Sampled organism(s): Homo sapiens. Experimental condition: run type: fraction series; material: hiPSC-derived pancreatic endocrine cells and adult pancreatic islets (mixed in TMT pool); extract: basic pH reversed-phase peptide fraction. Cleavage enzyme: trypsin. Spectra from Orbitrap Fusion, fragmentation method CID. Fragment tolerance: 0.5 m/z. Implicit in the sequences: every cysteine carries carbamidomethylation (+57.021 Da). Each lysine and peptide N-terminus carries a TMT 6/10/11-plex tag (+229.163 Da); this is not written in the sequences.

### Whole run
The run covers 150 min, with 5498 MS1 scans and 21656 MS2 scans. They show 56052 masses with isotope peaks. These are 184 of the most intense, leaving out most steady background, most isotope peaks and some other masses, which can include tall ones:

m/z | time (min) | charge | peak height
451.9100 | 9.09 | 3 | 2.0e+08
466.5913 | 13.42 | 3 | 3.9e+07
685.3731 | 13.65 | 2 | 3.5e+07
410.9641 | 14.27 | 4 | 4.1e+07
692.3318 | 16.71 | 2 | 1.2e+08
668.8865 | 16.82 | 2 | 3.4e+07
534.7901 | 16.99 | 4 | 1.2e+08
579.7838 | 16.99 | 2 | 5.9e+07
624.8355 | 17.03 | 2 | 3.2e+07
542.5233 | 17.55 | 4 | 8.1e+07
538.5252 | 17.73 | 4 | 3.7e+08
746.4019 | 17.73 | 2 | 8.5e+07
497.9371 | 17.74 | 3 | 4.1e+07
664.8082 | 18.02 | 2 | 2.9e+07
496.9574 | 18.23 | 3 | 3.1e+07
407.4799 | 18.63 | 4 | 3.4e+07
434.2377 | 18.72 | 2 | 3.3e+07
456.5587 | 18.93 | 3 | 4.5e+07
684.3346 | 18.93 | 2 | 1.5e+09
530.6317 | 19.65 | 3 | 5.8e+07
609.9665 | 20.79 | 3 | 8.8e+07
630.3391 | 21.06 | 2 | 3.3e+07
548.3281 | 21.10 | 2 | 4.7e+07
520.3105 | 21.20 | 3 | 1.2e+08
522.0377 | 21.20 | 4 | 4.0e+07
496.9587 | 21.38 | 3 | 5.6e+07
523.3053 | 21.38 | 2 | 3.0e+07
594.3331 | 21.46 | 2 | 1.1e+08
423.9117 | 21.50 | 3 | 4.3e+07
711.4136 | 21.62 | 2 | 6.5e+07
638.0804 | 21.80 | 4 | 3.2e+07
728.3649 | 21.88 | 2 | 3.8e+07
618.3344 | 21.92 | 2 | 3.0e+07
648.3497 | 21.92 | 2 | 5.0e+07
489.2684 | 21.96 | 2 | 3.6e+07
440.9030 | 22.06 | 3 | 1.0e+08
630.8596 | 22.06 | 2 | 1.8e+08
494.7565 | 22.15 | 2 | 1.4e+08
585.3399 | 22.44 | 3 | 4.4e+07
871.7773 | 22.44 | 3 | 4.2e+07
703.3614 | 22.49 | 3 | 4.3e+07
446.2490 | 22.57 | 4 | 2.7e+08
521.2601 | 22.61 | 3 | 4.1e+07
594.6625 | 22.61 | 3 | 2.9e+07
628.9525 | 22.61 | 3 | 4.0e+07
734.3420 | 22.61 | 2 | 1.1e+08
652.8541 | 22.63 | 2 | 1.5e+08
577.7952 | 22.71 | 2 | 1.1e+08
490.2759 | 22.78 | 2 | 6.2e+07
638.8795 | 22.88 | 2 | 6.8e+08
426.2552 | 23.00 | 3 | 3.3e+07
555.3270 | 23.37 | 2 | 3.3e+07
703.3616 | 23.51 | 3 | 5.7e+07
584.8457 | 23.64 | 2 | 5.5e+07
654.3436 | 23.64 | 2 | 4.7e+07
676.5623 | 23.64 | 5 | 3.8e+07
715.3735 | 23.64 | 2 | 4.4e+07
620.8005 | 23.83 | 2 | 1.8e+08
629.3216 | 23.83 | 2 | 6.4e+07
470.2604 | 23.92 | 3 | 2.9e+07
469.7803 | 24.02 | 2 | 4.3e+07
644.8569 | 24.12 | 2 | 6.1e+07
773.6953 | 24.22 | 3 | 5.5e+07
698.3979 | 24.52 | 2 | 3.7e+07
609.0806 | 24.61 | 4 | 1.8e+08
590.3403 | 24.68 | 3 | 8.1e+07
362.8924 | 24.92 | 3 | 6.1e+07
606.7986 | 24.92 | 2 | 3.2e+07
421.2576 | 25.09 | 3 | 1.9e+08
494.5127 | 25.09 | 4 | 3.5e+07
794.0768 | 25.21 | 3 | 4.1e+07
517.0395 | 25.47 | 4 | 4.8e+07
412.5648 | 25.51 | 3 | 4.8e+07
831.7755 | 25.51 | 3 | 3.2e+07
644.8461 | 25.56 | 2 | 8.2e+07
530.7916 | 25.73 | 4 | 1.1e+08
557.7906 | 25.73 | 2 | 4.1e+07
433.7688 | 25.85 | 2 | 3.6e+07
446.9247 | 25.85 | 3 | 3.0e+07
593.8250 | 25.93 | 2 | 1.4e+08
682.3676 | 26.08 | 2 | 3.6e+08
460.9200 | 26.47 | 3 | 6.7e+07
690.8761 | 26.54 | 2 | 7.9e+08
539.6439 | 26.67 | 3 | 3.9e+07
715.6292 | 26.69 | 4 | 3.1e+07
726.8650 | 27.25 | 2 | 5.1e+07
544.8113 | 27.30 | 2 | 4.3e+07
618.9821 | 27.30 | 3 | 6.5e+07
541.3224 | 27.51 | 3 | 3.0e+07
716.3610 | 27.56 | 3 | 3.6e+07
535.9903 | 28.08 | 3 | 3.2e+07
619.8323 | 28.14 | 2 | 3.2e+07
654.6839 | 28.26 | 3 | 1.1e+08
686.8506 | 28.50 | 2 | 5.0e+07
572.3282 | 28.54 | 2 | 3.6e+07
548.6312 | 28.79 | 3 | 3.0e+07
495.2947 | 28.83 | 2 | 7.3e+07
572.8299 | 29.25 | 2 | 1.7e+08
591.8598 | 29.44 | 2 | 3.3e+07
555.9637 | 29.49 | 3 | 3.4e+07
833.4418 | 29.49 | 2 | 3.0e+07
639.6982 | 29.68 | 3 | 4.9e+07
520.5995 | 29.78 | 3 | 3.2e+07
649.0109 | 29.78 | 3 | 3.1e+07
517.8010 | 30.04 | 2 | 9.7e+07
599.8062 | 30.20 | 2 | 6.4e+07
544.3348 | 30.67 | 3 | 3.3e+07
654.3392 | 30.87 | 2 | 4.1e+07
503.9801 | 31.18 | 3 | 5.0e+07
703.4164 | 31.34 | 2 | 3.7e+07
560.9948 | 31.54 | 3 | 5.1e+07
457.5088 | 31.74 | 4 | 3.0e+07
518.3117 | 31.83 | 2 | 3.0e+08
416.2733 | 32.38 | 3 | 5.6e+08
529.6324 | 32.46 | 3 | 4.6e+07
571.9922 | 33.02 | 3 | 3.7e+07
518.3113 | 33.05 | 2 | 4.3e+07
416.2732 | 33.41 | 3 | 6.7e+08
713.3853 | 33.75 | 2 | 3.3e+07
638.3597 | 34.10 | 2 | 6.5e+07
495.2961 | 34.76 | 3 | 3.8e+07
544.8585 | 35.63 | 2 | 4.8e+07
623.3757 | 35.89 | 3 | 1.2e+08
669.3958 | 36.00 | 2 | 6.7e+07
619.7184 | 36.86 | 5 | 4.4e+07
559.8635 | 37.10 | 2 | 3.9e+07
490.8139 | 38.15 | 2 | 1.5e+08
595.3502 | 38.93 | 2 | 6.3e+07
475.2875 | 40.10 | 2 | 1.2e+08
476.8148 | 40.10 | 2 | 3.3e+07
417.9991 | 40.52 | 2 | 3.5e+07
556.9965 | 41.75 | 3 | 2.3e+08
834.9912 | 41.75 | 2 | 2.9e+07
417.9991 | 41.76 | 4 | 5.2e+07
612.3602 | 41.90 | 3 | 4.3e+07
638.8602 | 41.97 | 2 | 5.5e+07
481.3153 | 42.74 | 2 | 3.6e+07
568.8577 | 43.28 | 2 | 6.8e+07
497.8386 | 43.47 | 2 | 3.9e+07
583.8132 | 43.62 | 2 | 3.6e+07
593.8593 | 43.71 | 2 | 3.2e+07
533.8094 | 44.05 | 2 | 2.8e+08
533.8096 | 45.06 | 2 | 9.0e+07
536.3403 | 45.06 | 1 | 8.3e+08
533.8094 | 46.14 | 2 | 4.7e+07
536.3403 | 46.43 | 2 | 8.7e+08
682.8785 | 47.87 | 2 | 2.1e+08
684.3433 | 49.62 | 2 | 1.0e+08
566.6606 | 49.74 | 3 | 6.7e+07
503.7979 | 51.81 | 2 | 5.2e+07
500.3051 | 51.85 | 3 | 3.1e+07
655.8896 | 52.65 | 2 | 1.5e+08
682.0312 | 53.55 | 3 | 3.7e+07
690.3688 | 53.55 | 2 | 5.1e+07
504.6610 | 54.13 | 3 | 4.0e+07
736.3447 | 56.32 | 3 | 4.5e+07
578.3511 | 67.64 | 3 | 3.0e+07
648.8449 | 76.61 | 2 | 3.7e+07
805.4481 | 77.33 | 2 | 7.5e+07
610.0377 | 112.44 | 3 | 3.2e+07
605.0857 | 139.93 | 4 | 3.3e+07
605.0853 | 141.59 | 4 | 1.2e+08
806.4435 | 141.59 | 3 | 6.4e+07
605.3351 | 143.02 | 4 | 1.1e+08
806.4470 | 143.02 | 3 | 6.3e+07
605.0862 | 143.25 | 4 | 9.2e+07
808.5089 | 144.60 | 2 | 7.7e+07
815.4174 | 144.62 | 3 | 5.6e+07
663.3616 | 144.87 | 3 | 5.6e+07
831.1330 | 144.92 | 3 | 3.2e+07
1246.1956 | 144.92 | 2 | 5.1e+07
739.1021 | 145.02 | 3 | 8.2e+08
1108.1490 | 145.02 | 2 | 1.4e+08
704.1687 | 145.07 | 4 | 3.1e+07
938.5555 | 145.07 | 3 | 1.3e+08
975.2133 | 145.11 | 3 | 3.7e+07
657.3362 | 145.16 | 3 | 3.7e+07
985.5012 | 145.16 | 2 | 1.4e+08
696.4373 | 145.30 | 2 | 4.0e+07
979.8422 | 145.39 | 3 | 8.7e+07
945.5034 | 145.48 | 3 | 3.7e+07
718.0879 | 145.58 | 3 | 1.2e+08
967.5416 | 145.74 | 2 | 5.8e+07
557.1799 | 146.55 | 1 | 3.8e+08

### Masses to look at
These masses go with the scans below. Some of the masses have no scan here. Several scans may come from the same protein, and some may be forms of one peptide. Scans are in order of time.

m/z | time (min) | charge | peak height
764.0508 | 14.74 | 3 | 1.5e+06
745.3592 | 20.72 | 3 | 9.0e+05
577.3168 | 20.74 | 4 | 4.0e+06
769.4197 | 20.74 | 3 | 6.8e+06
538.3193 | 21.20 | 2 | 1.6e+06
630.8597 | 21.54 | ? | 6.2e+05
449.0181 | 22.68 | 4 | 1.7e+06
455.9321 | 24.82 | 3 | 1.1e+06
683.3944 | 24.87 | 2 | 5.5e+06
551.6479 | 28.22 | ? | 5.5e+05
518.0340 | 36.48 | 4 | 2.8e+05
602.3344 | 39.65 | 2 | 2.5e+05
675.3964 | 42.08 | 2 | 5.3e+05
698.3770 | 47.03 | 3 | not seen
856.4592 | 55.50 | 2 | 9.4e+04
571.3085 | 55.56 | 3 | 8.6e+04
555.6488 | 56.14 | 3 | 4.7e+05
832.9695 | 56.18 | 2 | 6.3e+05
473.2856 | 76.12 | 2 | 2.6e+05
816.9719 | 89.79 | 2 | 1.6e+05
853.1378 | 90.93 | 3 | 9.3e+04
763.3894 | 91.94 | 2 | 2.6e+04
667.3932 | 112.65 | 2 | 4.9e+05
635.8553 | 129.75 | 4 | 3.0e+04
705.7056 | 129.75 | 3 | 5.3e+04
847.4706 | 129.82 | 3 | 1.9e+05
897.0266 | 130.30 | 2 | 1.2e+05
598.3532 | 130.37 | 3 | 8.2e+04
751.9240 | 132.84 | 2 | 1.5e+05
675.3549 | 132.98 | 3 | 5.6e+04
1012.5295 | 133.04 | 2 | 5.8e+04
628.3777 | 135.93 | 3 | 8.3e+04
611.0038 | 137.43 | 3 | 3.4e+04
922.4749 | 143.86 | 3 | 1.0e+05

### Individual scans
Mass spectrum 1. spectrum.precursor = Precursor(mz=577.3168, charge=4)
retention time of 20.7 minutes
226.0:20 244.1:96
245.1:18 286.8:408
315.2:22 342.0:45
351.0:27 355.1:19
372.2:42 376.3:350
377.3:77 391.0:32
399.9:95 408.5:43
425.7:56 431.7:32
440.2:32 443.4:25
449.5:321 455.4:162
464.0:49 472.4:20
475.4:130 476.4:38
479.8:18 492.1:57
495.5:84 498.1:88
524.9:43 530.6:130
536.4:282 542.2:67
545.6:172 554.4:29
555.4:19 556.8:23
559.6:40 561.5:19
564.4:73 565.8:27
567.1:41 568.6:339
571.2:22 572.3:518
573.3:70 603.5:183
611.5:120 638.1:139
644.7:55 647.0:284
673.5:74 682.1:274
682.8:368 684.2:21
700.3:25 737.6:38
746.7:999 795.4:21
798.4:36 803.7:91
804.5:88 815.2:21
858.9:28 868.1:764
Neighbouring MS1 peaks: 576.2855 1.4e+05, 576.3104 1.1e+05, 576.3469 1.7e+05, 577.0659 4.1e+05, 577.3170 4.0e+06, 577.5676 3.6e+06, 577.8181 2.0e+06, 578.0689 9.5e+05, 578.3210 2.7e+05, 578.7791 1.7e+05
Plausible peptides: {"EKGSETDSAQDQPVK": "99%"}
Peak identities:
m/z 286.8: y3²⁺
m/z 376.3: y1
m/z 377.3: y1 isotope
m/z 475.4: y2
m/z 476.4: y2 isotope
m/z 495.5: b5²⁺
m/z 554.4: y3-H2O
m/z 572.3: y3
m/z 573.3: y3 isotope
m/z 603.5: b7²⁺
m/z 638.1: b8-H2O²⁺
m/z 647.0: b8²⁺
m/z 682.8: b9²⁺
m/z 700.3: y4
m/z 746.7: b10²⁺
m/z 803.7: b11²⁺
m/z 868.1: b12²⁺

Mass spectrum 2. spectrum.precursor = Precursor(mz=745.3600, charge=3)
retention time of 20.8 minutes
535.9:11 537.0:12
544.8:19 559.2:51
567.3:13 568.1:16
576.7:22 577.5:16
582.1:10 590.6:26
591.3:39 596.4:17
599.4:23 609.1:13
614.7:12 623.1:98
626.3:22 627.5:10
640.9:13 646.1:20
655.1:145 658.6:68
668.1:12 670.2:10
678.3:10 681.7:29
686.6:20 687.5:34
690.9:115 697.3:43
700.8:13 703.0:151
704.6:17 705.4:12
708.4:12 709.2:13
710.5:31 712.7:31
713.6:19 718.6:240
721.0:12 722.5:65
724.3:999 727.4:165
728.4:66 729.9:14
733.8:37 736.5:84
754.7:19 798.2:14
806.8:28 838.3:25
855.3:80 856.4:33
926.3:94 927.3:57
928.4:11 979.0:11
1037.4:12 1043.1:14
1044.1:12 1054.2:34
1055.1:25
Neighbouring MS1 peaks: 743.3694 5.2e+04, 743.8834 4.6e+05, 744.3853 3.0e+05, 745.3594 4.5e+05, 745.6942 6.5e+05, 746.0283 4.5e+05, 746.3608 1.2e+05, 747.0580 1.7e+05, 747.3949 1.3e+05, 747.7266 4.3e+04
Plausible peptides: {"M(ox)NYM(ox)QNHQAGAPAPSLSR": "90%"}
Peak identities:
m/z 559.2: y5
m/z 655.1: b8²⁺
m/z 718.6: b10²⁺
m/z 727.4: y7
m/z 728.4: y7 isotope
m/z 855.3: y9
m/z 856.4: y9 isotope
m/z 926.3: y10
m/z 927.3: y10 isotope

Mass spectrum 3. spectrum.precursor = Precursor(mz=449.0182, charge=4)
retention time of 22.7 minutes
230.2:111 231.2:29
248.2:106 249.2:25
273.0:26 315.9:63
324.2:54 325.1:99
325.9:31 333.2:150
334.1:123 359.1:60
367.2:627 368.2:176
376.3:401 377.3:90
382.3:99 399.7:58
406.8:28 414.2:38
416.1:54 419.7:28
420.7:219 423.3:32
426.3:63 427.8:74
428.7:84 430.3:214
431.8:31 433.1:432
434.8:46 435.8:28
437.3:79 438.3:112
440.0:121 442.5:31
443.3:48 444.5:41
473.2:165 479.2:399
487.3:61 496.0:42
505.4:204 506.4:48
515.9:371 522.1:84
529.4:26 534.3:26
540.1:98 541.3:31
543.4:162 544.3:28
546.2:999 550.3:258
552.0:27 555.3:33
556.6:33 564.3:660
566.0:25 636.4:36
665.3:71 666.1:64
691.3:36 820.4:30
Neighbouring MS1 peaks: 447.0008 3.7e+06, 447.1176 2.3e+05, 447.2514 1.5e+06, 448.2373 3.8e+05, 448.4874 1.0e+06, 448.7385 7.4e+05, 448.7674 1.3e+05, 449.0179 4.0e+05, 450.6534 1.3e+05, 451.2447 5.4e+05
Plausible peptides: {"M(ox)QLLEIITTEK": "55%", "TRKEEWEK": "10%"}
The evidence is split between these peptides.
Peak identities, taking the likeliest candidate:
m/z 376.3: y1
m/z 505.4: y2 or b2

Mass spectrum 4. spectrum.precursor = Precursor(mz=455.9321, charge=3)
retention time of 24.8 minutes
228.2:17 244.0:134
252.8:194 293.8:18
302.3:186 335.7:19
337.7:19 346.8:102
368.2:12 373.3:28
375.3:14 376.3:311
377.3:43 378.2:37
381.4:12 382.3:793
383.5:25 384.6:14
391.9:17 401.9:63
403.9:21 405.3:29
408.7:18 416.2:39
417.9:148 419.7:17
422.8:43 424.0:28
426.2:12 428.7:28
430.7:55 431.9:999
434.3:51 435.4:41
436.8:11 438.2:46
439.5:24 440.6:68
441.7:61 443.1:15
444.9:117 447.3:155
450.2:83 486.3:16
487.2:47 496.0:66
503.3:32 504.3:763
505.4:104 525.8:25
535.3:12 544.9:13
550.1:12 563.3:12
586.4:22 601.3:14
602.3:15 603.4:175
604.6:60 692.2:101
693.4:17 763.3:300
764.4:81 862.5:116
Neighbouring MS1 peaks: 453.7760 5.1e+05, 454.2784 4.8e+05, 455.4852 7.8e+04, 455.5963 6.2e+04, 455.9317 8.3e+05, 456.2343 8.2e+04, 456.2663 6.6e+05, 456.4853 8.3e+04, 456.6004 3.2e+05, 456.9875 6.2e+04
Plausible peptides: {"VSM(ox)EAVQK": "99%"}
Peak identities:
m/z 252.8: y2²⁺
m/z 302.3: y3²⁺
m/z 346.8: b4²⁺
m/z 373.3: b5-H2O²⁺
m/z 376.3: y1
m/z 377.3: y1 isotope
m/z 382.3: b5²⁺
m/z 416.2: b2
m/z 422.8: b6-H2O²⁺
m/z 431.9: b6²⁺
m/z 450.2: precursor-H2O³⁺
m/z 496.0: b7²⁺
m/z 504.3: y2
m/z 505.4: y2 isotope
m/z 586.4: y3-NH3
m/z 603.4: y3
m/z 692.2: b4
m/z 693.4: b4 isotope
m/z 763.3: b5
m/z 764.4: b5 isotope
m/z 862.5: b6

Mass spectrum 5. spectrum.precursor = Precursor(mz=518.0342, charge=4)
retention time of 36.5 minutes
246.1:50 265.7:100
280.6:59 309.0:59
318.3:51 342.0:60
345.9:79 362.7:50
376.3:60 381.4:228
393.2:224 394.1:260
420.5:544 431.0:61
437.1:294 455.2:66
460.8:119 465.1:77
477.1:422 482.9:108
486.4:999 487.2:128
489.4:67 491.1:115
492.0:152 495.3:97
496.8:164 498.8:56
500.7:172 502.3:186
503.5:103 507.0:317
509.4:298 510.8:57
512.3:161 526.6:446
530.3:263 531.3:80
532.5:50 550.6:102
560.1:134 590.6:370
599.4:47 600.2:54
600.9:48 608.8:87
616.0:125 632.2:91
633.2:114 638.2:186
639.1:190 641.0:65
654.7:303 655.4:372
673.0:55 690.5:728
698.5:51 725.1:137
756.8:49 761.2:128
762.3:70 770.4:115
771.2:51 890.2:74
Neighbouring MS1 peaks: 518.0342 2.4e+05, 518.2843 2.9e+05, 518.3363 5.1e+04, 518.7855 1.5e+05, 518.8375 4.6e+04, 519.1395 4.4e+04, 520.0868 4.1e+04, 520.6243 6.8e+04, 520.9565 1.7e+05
Plausible peptides: {"KHDLVQEACHFAR": "99%"}
Peak identities:
m/z 246.1: y2
m/z 265.7: y4²⁺
m/z 345.9: y5²⁺
m/z 381.4: y6²⁺
m/z 393.2: y3
m/z 394.1: b6³⁺
m/z 420.5: b3²⁺
m/z 460.8: b8³⁺
m/z 477.1: b4²⁺
m/z 512.3: y4-H2O
m/z 526.6: b5²⁺
m/z 530.3: y4
m/z 531.3: y4 isotope
m/z 590.6: b6²⁺
m/z 616.0: y10²⁺
m/z 655.4: b7²⁺
m/z 690.5: b8²⁺ or y5
m/z 761.2: y6
m/z 762.3: y6 isotope
m/z 770.4: b9²⁺

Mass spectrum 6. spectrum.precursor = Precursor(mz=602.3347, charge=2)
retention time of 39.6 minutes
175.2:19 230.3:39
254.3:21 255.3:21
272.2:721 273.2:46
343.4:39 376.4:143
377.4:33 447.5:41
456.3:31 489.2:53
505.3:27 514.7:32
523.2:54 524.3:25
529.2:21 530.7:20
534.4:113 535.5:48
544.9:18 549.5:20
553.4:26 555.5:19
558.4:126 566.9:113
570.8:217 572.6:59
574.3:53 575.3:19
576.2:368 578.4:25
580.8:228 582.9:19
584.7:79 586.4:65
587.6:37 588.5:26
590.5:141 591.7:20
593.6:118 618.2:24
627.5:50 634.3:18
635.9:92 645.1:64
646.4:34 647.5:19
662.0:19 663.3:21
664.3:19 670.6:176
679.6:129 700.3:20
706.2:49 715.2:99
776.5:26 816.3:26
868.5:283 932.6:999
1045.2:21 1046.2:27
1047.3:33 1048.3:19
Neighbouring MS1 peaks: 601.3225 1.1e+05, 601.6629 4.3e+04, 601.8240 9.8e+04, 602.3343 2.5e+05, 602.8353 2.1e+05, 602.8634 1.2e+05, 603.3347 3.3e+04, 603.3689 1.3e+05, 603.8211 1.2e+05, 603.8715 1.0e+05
Plausible peptides: {"LLVDM(ox)DPR": "95%"}
Peak identities:
m/z 175.2: y1
m/z 254.3: y2-H2O
m/z 272.2: y2
m/z 343.4: b1
m/z 456.3: b2
m/z 534.4: y4
m/z 535.5: y4 isotope
m/z 555.5: b3
m/z 593.6: precursor-H2O²⁺
m/z 670.6: b4
m/z 932.6: b6

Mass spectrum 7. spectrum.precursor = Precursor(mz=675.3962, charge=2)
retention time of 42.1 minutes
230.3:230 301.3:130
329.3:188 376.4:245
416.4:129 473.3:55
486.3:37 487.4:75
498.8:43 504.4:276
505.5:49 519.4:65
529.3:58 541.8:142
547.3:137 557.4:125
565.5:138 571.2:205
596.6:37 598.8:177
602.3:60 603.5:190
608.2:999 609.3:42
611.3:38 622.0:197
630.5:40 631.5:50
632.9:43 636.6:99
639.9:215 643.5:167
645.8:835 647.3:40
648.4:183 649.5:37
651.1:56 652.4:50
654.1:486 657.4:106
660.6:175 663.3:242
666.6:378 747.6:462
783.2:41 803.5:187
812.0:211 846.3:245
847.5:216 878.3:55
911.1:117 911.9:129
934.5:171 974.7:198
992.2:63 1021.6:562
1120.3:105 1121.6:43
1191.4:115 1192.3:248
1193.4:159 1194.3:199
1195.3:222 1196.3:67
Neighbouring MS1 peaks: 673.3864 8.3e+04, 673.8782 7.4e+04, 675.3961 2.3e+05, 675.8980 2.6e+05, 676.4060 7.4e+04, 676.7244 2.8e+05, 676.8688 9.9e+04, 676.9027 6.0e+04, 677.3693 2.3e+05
Against scan 4, the neutral mass is about 16.00 Da lighter. Shared peaks include that scan's b2, y1, y2 and y3. Shifted by that mass: scan 4's b5 to 747.6.
Plausible peptides: {"VSMEAVQK": "99%"}
Peak identities:
m/z 301.3: a1
m/z 329.3: b1
m/z 376.4: y1
m/z 416.4: b2
m/z 486.3: y2-H2O
m/z 487.4: y2-NH3
m/z 504.4: y2
m/z 505.5: y2 isotope
m/z 519.4: a3
m/z 529.3: b3-H2O
m/z 547.3: b3
m/z 603.5: y3
m/z 648.4: a4
m/z 666.6: precursor-H2O²⁺
m/z 747.6: b5
m/z 803.5: y5
m/z 934.5: y6
m/z 974.7: b7
m/z 1021.6: y7

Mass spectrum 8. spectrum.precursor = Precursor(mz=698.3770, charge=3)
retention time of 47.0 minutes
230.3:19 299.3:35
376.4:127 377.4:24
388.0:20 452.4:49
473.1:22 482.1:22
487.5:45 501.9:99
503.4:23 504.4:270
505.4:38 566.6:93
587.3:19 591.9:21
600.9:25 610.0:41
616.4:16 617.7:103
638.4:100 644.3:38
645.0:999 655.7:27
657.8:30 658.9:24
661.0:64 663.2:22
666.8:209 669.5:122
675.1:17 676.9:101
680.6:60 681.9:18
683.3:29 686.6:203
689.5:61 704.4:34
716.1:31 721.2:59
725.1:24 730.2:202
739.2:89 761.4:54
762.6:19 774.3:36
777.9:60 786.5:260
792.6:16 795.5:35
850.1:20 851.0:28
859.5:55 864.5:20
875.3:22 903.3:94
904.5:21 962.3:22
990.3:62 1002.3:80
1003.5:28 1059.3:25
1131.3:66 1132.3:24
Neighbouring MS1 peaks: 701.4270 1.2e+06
Plausible peptides: {"SVTGAEEVESNGSLQK": "99%"}
Peak identities:
m/z 376.4: y1
m/z 377.4: y1 isotope
m/z 501.9: b8²⁺
m/z 504.4: y2
m/z 505.4: y2 isotope
m/z 566.6: b9²⁺
m/z 645.0: b5
m/z 666.8: b11²⁺
m/z 704.4: y4
m/z 730.2: b13-H2O²⁺ or b13-NH3²⁺
m/z 739.2: b13²⁺
m/z 761.4: y5
m/z 774.3: b6
m/z 786.5: b14-H2O²⁺
m/z 795.5: b14²⁺
m/z 859.5: b15²⁺
m/z 903.3: b7
m/z 962.3: y7
m/z 1002.3: b8
m/z 1003.5: b8 isotope

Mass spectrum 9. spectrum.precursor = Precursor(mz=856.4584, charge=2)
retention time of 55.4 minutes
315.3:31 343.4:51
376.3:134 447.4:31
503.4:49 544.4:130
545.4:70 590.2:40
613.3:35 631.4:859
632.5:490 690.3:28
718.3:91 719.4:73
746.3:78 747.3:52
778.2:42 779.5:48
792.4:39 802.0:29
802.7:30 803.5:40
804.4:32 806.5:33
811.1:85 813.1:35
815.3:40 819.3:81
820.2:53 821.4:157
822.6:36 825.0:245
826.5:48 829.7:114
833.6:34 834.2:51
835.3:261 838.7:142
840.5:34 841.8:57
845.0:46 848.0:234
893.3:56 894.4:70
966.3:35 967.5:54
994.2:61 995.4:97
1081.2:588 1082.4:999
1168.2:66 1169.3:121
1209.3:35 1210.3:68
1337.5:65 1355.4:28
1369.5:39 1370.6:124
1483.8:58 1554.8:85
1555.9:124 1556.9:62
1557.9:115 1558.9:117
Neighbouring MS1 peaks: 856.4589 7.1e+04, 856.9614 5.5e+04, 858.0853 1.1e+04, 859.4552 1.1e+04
Plausible peptides: {"LCSQTFDSPAK": "99%"}
Peak identities:
m/z 315.3: a1
m/z 376.3: y1
m/z 503.4: b2
m/z 544.4: y3
m/z 590.2: b3
m/z 613.3: y4-H2O
m/z 631.4: y4
m/z 690.3: a4
m/z 718.3: b4
m/z 746.3: y5
m/z 819.3: b5
m/z 820.2: b5 isotope
m/z 893.3: y6
m/z 966.3: b6
m/z 1081.2: b7
m/z 1369.5: y10

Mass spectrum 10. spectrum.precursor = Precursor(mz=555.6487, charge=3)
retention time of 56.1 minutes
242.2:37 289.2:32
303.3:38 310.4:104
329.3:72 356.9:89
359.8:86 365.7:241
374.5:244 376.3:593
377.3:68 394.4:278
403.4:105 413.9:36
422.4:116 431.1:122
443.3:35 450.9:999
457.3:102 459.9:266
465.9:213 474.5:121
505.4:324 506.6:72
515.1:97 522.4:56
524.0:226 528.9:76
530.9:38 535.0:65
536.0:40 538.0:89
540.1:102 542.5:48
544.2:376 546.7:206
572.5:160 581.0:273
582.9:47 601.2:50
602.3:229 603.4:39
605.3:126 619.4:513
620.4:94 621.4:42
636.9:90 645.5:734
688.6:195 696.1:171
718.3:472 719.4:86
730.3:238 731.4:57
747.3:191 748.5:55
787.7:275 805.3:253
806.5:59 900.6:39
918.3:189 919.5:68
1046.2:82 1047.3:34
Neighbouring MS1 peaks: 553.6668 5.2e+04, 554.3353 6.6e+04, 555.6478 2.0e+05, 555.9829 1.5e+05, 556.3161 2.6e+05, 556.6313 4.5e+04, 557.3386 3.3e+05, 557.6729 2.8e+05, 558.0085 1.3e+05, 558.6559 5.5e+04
Plausible peptides: {"M(ox)EVISLQNEK": "99%"}
Peak identities:
m/z 310.4: y3²⁺
m/z 374.5: y4²⁺
m/z 376.3: y1
m/z 394.4: b5-H2O²⁺
m/z 403.4: b5²⁺
m/z 431.1: y5²⁺
m/z 450.9: b6-H2O²⁺
m/z 459.9: b6²⁺
m/z 474.5: y6²⁺
m/z 505.4: y2
m/z 524.0: b7²⁺
m/z 530.9: y7²⁺
m/z 581.0: b8²⁺
m/z 601.2: y3-H2O
m/z 602.3: y3-NH3
m/z 603.4: y3-NH3 isotope
m/z 605.3: b3
m/z 619.4: y3
m/z 620.4: y3 isotope
m/z 645.5: b9²⁺
m/z 718.3: b4
m/z 719.4: b4 isotope
m/z 730.3: y4-NH3
m/z 731.4: y4-NH3 isotope
m/z 747.3: y4
m/z 805.3: b5
m/z 806.5: b5 isotope
m/z 918.3: b6
m/z 919.5: b6 isotope

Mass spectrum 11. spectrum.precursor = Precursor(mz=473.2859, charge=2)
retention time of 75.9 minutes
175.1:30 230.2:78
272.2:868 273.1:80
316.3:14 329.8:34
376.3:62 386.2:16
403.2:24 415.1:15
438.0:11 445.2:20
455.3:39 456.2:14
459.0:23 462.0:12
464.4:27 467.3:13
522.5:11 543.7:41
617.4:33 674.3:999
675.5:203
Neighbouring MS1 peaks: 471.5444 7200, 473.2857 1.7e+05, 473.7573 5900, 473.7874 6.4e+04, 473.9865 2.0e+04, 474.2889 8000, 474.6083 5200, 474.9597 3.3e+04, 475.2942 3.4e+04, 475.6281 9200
Plausible peptides: no reliable match

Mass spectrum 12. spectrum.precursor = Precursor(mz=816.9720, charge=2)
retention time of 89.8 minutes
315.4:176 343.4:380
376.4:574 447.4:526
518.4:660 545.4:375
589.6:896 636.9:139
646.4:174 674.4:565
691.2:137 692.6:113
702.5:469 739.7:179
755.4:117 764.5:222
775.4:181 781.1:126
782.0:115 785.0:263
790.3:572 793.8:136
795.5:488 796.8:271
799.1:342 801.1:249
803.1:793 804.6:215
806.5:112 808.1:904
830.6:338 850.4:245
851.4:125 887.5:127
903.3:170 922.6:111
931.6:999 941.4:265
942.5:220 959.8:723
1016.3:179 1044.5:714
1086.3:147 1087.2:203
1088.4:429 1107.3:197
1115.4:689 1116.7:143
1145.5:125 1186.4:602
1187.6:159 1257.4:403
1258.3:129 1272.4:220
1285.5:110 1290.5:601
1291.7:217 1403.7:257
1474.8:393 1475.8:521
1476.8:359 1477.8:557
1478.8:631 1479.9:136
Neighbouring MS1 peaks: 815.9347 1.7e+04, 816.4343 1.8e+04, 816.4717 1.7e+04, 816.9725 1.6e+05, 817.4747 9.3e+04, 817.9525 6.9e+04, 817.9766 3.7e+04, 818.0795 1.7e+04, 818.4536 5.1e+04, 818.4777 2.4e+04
Plausible peptides: no reliable match

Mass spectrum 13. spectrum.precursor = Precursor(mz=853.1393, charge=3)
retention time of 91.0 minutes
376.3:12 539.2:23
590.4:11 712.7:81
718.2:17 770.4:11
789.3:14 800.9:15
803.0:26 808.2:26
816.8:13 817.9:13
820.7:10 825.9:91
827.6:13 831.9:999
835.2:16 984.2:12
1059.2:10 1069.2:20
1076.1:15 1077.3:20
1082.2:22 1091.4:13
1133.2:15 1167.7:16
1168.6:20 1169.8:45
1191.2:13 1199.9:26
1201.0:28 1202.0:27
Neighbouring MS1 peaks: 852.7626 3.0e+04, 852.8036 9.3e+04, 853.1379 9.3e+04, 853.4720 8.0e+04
Plausible peptides: {"TANQLM(ox)NDFAEKETLK picked at isotope +1": "50%"}
Peak identities:
m/z 539.2: y5²⁺
m/z 712.7: y8²⁺
m/z 1069.2: y14-H2O²⁺
m/z 1082.2: b15-H2O²⁺

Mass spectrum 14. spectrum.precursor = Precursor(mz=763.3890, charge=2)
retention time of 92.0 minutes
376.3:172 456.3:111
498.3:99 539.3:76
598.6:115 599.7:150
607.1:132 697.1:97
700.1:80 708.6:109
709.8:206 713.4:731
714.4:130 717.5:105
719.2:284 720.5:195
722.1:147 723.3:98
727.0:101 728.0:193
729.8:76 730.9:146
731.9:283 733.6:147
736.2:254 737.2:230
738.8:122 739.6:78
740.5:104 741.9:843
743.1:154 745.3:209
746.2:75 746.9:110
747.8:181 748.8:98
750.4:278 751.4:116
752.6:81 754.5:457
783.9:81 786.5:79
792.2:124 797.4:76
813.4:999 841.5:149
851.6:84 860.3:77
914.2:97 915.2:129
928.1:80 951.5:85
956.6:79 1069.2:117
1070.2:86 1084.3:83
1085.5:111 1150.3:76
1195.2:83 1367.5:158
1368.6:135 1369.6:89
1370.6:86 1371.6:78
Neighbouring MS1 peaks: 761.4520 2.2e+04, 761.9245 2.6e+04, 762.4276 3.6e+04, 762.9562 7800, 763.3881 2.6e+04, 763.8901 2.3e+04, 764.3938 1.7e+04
Plausible peptides: no peptide assigned

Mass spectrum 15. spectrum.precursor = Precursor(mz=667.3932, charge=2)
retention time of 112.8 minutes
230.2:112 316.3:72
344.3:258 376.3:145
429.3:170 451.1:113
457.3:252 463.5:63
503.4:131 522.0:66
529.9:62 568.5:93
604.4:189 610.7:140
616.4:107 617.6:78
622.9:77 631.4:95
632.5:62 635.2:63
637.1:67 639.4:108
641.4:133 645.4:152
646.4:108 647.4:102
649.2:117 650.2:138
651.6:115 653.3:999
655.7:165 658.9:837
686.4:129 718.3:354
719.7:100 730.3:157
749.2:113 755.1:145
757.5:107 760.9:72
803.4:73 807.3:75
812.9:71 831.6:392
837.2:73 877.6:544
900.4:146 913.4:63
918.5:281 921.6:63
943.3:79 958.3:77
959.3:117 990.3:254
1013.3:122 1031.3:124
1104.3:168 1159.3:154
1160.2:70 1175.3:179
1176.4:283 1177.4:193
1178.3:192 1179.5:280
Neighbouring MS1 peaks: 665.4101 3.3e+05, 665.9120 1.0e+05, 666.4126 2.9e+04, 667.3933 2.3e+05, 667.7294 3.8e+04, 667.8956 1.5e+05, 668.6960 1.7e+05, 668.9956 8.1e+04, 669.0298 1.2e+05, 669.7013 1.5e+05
Plausible peptides: {"NIFNISLQR": "99%"}
Peak identities:
m/z 316.3: a1
m/z 344.3: b1
m/z 429.3: a2
m/z 457.3: b2
m/z 503.4: y4
m/z 604.4: b3
m/z 616.4: y5
m/z 718.3: b4
m/z 730.3: y6
m/z 831.6: b5
m/z 877.6: y7
m/z 900.4: b6-H2O
m/z 918.5: b6
m/z 990.3: y8

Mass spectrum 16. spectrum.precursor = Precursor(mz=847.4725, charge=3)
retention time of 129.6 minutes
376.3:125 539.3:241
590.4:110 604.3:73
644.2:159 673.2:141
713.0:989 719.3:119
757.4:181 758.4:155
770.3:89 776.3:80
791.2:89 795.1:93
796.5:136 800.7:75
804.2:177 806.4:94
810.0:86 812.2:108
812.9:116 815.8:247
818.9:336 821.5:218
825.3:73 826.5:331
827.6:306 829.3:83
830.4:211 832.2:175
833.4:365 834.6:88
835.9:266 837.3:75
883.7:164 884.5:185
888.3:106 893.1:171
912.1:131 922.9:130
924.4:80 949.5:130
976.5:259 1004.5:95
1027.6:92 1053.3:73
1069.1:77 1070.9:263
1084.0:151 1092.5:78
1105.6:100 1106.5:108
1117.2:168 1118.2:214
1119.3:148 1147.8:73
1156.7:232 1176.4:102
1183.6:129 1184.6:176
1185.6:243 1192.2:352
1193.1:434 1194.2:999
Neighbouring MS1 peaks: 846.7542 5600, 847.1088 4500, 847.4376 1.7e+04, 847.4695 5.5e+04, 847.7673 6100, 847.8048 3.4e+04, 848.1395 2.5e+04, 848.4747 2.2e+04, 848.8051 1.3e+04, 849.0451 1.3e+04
Plausible peptides: {"TANQLMNDFAEKETLK": "99%"}
Peak identities:
m/z 376.3: y1
m/z 590.4: y3
m/z 644.2: b4
m/z 719.3: y4
m/z 757.4: b5
m/z 770.3: y9²⁺
m/z 949.5: y12²⁺
m/z 1105.6: y15²⁺

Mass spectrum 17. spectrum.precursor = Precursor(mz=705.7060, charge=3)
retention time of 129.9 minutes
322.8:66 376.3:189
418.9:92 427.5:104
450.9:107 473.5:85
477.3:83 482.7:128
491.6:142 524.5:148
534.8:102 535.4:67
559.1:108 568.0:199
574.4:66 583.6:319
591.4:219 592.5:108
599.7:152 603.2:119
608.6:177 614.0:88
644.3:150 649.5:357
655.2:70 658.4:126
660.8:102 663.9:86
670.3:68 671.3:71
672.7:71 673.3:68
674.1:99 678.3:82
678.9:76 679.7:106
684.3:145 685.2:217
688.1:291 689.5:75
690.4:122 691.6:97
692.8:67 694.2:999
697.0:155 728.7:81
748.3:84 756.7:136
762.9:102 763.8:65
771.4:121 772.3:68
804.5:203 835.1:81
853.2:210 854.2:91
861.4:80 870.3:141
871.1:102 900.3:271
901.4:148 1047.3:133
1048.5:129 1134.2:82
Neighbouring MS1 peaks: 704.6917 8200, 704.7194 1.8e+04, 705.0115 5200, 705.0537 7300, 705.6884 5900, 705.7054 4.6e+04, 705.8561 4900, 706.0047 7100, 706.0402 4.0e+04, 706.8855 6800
Plausible peptides: {"VDTILEFSQN(deam)M(ox)NTK": "90%", "VDTILEFSQ(deam)NM(ox)NTK": "5%"}
The fragments leave the site open.
Peak identities, taking the likeliest candidate:
m/z 376.3: y1
m/z 477.3: y2
m/z 524.5: b7²⁺
m/z 534.8: y7²⁺
m/z 568.0: b8²⁺
m/z 591.4: y3
m/z 592.5: y3 isotope
m/z 608.6: y8²⁺
m/z 658.4: b4
m/z 672.7: y9²⁺
m/z 689.5: b10²⁺
m/z 762.9: b11²⁺
m/z 771.4: b5
m/z 772.3: b5 isotope
m/z 853.2: y5
m/z 854.2: y5 isotope
m/z 861.4: b13-H2O²⁺
m/z 870.3: b13²⁺
m/z 900.3: b6
m/z 901.4: b6 isotope

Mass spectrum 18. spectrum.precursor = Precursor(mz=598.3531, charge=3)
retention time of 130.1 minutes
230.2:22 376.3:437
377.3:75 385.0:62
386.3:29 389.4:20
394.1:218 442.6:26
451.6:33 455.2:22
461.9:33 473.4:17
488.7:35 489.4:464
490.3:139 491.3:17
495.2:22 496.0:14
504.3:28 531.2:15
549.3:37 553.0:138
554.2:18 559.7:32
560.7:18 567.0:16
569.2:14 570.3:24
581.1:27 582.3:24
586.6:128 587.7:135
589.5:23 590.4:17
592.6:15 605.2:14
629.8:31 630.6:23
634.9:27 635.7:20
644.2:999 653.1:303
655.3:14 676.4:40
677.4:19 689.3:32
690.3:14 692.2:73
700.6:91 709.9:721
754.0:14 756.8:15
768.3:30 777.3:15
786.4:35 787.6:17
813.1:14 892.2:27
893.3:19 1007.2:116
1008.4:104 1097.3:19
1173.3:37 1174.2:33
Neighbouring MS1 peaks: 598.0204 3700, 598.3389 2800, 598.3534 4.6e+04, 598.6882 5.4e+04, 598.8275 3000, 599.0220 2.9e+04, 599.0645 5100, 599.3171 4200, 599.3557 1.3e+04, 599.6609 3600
Plausible peptides: {"VYLATDDPSLLK": "99%"}
Peak identities:
m/z 376.3: y1
m/z 377.3: y1 isotope
m/z 394.1: y5²⁺
m/z 489.4: y2
m/z 490.3: y2 isotope
m/z 504.3: b7²⁺
m/z 553.0: b8²⁺
m/z 587.7: b9-H2O²⁺ or b9-NH3²⁺
m/z 644.2: b10-H2O²⁺
m/z 653.1: b10²⁺
m/z 676.4: b4
m/z 677.4: b4 isotope
m/z 689.3: y4
m/z 690.3: y4 isotope
m/z 700.6: b11-H2O²⁺
m/z 709.9: b11²⁺
m/z 786.4: y5

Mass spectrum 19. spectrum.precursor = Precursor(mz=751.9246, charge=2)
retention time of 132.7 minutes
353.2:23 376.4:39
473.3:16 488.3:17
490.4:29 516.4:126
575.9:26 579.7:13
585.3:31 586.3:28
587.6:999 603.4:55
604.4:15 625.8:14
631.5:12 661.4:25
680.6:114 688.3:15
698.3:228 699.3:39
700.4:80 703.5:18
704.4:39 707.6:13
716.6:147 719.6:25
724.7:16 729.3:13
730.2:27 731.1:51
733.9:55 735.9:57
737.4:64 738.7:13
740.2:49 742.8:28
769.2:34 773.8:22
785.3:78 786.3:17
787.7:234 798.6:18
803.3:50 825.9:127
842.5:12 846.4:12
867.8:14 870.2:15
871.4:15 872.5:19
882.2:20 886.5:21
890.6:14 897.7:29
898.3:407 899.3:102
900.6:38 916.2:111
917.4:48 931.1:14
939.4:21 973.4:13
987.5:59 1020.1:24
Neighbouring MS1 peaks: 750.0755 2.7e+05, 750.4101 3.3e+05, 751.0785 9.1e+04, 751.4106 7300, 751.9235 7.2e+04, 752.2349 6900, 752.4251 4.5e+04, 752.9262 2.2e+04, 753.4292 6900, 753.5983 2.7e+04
Plausible peptides: {"ECGQVLNPK": "35%"}
Peak identities:
m/z 376.4: y1
m/z 587.6: y3
m/z 700.4: y4
m/z 704.4: b4
m/z 785.3: b5-H2O
m/z 803.3: b5
m/z 898.3: b6-H2O
m/z 899.3: b6-H2O isotope
m/z 916.2: b6

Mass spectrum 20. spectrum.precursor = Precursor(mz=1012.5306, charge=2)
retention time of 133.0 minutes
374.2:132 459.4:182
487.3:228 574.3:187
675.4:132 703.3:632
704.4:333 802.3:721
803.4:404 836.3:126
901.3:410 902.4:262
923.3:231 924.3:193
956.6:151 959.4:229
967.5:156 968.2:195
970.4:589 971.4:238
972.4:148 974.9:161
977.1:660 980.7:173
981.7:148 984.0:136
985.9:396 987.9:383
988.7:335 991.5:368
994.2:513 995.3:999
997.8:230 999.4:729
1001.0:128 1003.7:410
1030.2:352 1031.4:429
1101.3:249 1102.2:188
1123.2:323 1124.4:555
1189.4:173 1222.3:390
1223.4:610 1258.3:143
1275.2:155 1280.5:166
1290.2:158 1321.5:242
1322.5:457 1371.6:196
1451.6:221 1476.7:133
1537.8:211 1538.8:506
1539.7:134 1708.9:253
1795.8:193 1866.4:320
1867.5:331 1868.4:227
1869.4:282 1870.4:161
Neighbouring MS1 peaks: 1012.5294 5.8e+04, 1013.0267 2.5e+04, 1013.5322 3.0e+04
Plausible peptides: {"SGLSEVVEASSLSWSTR": "99%"}
Peak identities:
m/z 374.2: b2
m/z 574.3: b4
m/z 703.3: b5
m/z 704.4: b5 isotope
m/z 802.3: b6
m/z 803.4: b6 isotope
m/z 836.3: y7
m/z 901.3: b7
m/z 902.4: b7 isotope
m/z 923.3: y8
m/z 994.2: y9
m/z 1003.7: precursor-H2O²⁺
m/z 1030.2: b8
m/z 1101.3: b9
m/z 1102.2: b9 isotope
m/z 1123.2: y10
m/z 1222.3: y11
m/z 1275.2: b11
m/z 1321.5: y12

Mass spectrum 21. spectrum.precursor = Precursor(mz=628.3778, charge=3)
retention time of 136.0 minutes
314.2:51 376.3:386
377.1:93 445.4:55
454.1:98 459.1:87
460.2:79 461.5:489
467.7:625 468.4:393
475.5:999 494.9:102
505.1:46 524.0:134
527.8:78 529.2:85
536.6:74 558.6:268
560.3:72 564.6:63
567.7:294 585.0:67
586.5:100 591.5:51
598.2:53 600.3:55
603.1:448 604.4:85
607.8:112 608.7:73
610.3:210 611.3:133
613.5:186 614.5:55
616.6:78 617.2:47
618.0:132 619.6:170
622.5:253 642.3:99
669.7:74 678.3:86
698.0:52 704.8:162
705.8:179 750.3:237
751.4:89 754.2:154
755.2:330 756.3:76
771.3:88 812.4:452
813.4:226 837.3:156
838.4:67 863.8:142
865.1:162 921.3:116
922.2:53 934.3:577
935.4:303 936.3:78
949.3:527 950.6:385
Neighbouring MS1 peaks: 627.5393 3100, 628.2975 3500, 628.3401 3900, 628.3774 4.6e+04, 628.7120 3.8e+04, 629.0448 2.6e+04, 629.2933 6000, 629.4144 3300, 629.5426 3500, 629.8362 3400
Plausible peptides: {"LGELLGHPSFQVK": "99%"}
Peak identities:
m/z 376.3: y1
m/z 377.1: y1 isotope
m/z 467.7: y6²⁺
m/z 475.5: b7²⁺
m/z 524.0: b8²⁺
m/z 529.2: b3
m/z 564.6: y8²⁺
m/z 567.7: b9²⁺
m/z 603.1: y3
m/z 622.5: precursor-H2O³⁺
m/z 642.3: b4
m/z 704.8: b11²⁺
m/z 750.3: y4
m/z 751.4: y4 isotope
m/z 754.2: b12²⁺
m/z 755.2: b5
m/z 756.3: b5 isotope
m/z 771.3: y12²⁺
m/z 812.4: b6
m/z 813.4: b6 isotope
m/z 837.3: y5
m/z 838.4: y5 isotope
m/z 934.3: y6
m/z 935.4: y6 isotope
m/z 949.3: b7

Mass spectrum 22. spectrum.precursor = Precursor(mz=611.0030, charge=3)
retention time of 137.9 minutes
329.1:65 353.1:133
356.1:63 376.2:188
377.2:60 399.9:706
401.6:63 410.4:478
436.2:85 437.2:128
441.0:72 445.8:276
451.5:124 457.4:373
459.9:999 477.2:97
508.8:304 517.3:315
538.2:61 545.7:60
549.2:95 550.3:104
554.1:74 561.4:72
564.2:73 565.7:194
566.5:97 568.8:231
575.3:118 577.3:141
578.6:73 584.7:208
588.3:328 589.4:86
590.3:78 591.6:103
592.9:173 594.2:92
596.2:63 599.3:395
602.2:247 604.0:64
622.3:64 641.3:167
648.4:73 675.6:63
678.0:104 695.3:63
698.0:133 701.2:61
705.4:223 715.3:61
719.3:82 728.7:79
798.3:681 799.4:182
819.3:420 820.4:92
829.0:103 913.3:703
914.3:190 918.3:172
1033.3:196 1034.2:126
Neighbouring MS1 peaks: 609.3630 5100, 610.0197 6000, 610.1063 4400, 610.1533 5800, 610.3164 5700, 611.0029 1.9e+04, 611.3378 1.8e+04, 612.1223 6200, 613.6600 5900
Plausible peptides: {"LSFQNVDPLGENIR": "99%"}
Peak identities:
m/z 399.9: y7²⁺
m/z 457.4: y8²⁺
m/z 459.9: b6²⁺
m/z 517.3: b7²⁺
m/z 549.2: a3
m/z 565.7: b8²⁺
m/z 577.3: b3
m/z 588.3: y5
m/z 589.4: y5 isotope
m/z 622.3: b9²⁺
m/z 705.4: b4
m/z 715.3: b11²⁺
m/z 798.3: y7
m/z 799.4: y7 isotope
m/z 819.3: b5
m/z 820.4: b5 isotope
m/z 829.0: b13²⁺
m/z 913.3: y8
m/z 914.3: y8 isotope
m/z 918.3: b6
m/z 1033.3: b7
m/z 1034.2: b7 isotope

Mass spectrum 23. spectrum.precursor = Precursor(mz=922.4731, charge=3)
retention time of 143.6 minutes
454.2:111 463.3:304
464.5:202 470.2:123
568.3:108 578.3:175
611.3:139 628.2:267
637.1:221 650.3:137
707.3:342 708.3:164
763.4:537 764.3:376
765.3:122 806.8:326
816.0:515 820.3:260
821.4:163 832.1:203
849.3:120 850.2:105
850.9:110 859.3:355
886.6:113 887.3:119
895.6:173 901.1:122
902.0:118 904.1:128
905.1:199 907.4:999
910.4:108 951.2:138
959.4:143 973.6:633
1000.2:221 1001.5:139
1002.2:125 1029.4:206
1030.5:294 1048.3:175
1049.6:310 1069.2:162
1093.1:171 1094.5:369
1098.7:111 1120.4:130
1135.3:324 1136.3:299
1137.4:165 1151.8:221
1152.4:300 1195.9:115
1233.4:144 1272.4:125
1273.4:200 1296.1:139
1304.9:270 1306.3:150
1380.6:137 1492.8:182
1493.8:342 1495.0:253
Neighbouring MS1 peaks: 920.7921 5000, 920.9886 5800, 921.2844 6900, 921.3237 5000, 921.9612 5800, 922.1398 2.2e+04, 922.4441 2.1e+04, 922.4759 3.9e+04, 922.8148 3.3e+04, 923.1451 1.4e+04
Plausible peptides: {"EQYIPN(deam)EEFLHSDLLEDSK": "85%"}
Peak identities:
m/z 463.3: y2
m/z 470.2: b2-NH3
m/z 568.3: y8²⁺
m/z 578.3: y3
m/z 637.1: y9²⁺
m/z 650.3: b3
m/z 707.3: y4
m/z 708.3: y4 isotope
m/z 763.4: b4
m/z 806.8: b11-H2O²⁺
m/z 816.0: b11²⁺
m/z 820.3: y5
m/z 821.4: y5 isotope
m/z 859.3: b12²⁺
m/z 973.6: b14²⁺
m/z 1002.2: y15²⁺
m/z 1030.5: y7-H2O or b15²⁺
m/z 1094.5: b16²⁺
m/z 1135.3: y8
m/z 1152.4: b17²⁺
m/z 1233.4: b8
m/z 1272.4: y9
m/z 1380.6: b9
m/z 1493.8: b10

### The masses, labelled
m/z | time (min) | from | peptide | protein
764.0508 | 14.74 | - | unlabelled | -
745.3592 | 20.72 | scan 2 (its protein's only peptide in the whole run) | M(ox)NYM(ox)QNHQAGAPAPSLSR | CHD8 (rests on one peptide)
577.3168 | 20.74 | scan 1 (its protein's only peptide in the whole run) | EKGSETDSAQDQPVK | NMT1 (rests on one peptide)
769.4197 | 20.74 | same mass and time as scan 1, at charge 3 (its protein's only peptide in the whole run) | EKGSETDSAQDQPVK | NMT1 (rests on one peptide)
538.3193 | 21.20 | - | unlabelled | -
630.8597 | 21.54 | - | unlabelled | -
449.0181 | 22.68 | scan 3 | M(ox)QLLEIITTEK (uncertain) | HADHA, if the peptide is right
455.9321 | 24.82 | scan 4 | VSM(ox)EAVQK | CRYZL1
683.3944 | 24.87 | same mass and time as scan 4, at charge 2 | VSM(ox)EAVQK | CRYZL1
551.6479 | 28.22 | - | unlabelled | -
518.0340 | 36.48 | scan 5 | KHDLVQEACHFAR | PIK3C2B
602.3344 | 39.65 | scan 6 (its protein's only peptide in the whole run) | LLVDM(ox)DPR | ENOSF1 (rests on one peptide)
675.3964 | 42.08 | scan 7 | VSMEAVQK | CRYZL1
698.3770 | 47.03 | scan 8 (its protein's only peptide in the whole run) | SVTGAEEVESNGSLQK | CAPN2 (rests on one peptide)
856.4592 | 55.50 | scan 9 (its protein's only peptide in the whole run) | LCSQTFDSPAK | ZNF521 (rests on one peptide)
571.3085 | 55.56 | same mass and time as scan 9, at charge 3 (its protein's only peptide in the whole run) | LCSQTFDSPAK | ZNF521 (rests on one peptide)
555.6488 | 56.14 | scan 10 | M(ox)EVISLQNEK | RAD50
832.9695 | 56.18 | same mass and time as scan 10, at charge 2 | M(ox)EVISLQNEK | RAD50
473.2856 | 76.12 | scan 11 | unlabelled | -
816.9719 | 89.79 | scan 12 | unlabelled | -
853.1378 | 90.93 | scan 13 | TANQLM(ox)NDFAEKETLK picked at isotope +1 (uncertain) | RAD50, if the peptide is right
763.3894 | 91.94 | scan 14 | unlabelled | -
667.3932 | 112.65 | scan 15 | NIFNISLQR | NAT1
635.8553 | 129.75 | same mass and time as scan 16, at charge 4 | TANQLMNDFAEKETLK | RAD50
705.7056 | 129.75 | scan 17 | VDTILEFSQN(deam)M(ox)NTK (site uncertain) | XPO1
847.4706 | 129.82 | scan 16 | TANQLMNDFAEKETLK | RAD50
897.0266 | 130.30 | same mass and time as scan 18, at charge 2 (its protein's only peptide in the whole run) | VYLATDDPSLLK | FUT8 (rests on one peptide)
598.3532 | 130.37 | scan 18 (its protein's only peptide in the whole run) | VYLATDDPSLLK | FUT8 (rests on one peptide)
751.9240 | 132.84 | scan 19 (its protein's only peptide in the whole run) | ECGQVLNPK (only a guess) | ZNF180, if the peptide is right (rests on one peptide)
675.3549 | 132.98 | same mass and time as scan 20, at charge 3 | SGLSEVVEASSLSWSTR | SFT2D2
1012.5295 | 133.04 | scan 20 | SGLSEVVEASSLSWSTR | SFT2D2
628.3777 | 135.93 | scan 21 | LGELLGHPSFQVK | NOC4L
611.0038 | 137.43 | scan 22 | LSFQNVDPLGENIR | PIK3C2B
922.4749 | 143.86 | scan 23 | EQYIPN(deam)EEFLHSDLLEDSK | NAT1

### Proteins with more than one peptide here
- Scans 5 and 22: 2 peptides of Phosphatidylinositol 4-phosphate 3-kinase C2 domain-containing subunit beta (PIK3C2B, O00750). These scans cover residues 617-629 and 1066-1079 of its 1634 residues.
- Scans 10 and 16: 2 peptides of DNA repair protein RAD50 (RAD50, Q92878). These scans cover residues 410-425 and 502-511 of its 1312 residues. Scan 13 may belong here too.
- Scans 15 and 23: 2 peptides of Arylamine N-acetyltransferase 1 (NAT1, P18440). These scans cover residues 167-185 and 269-277 of its 290 residues.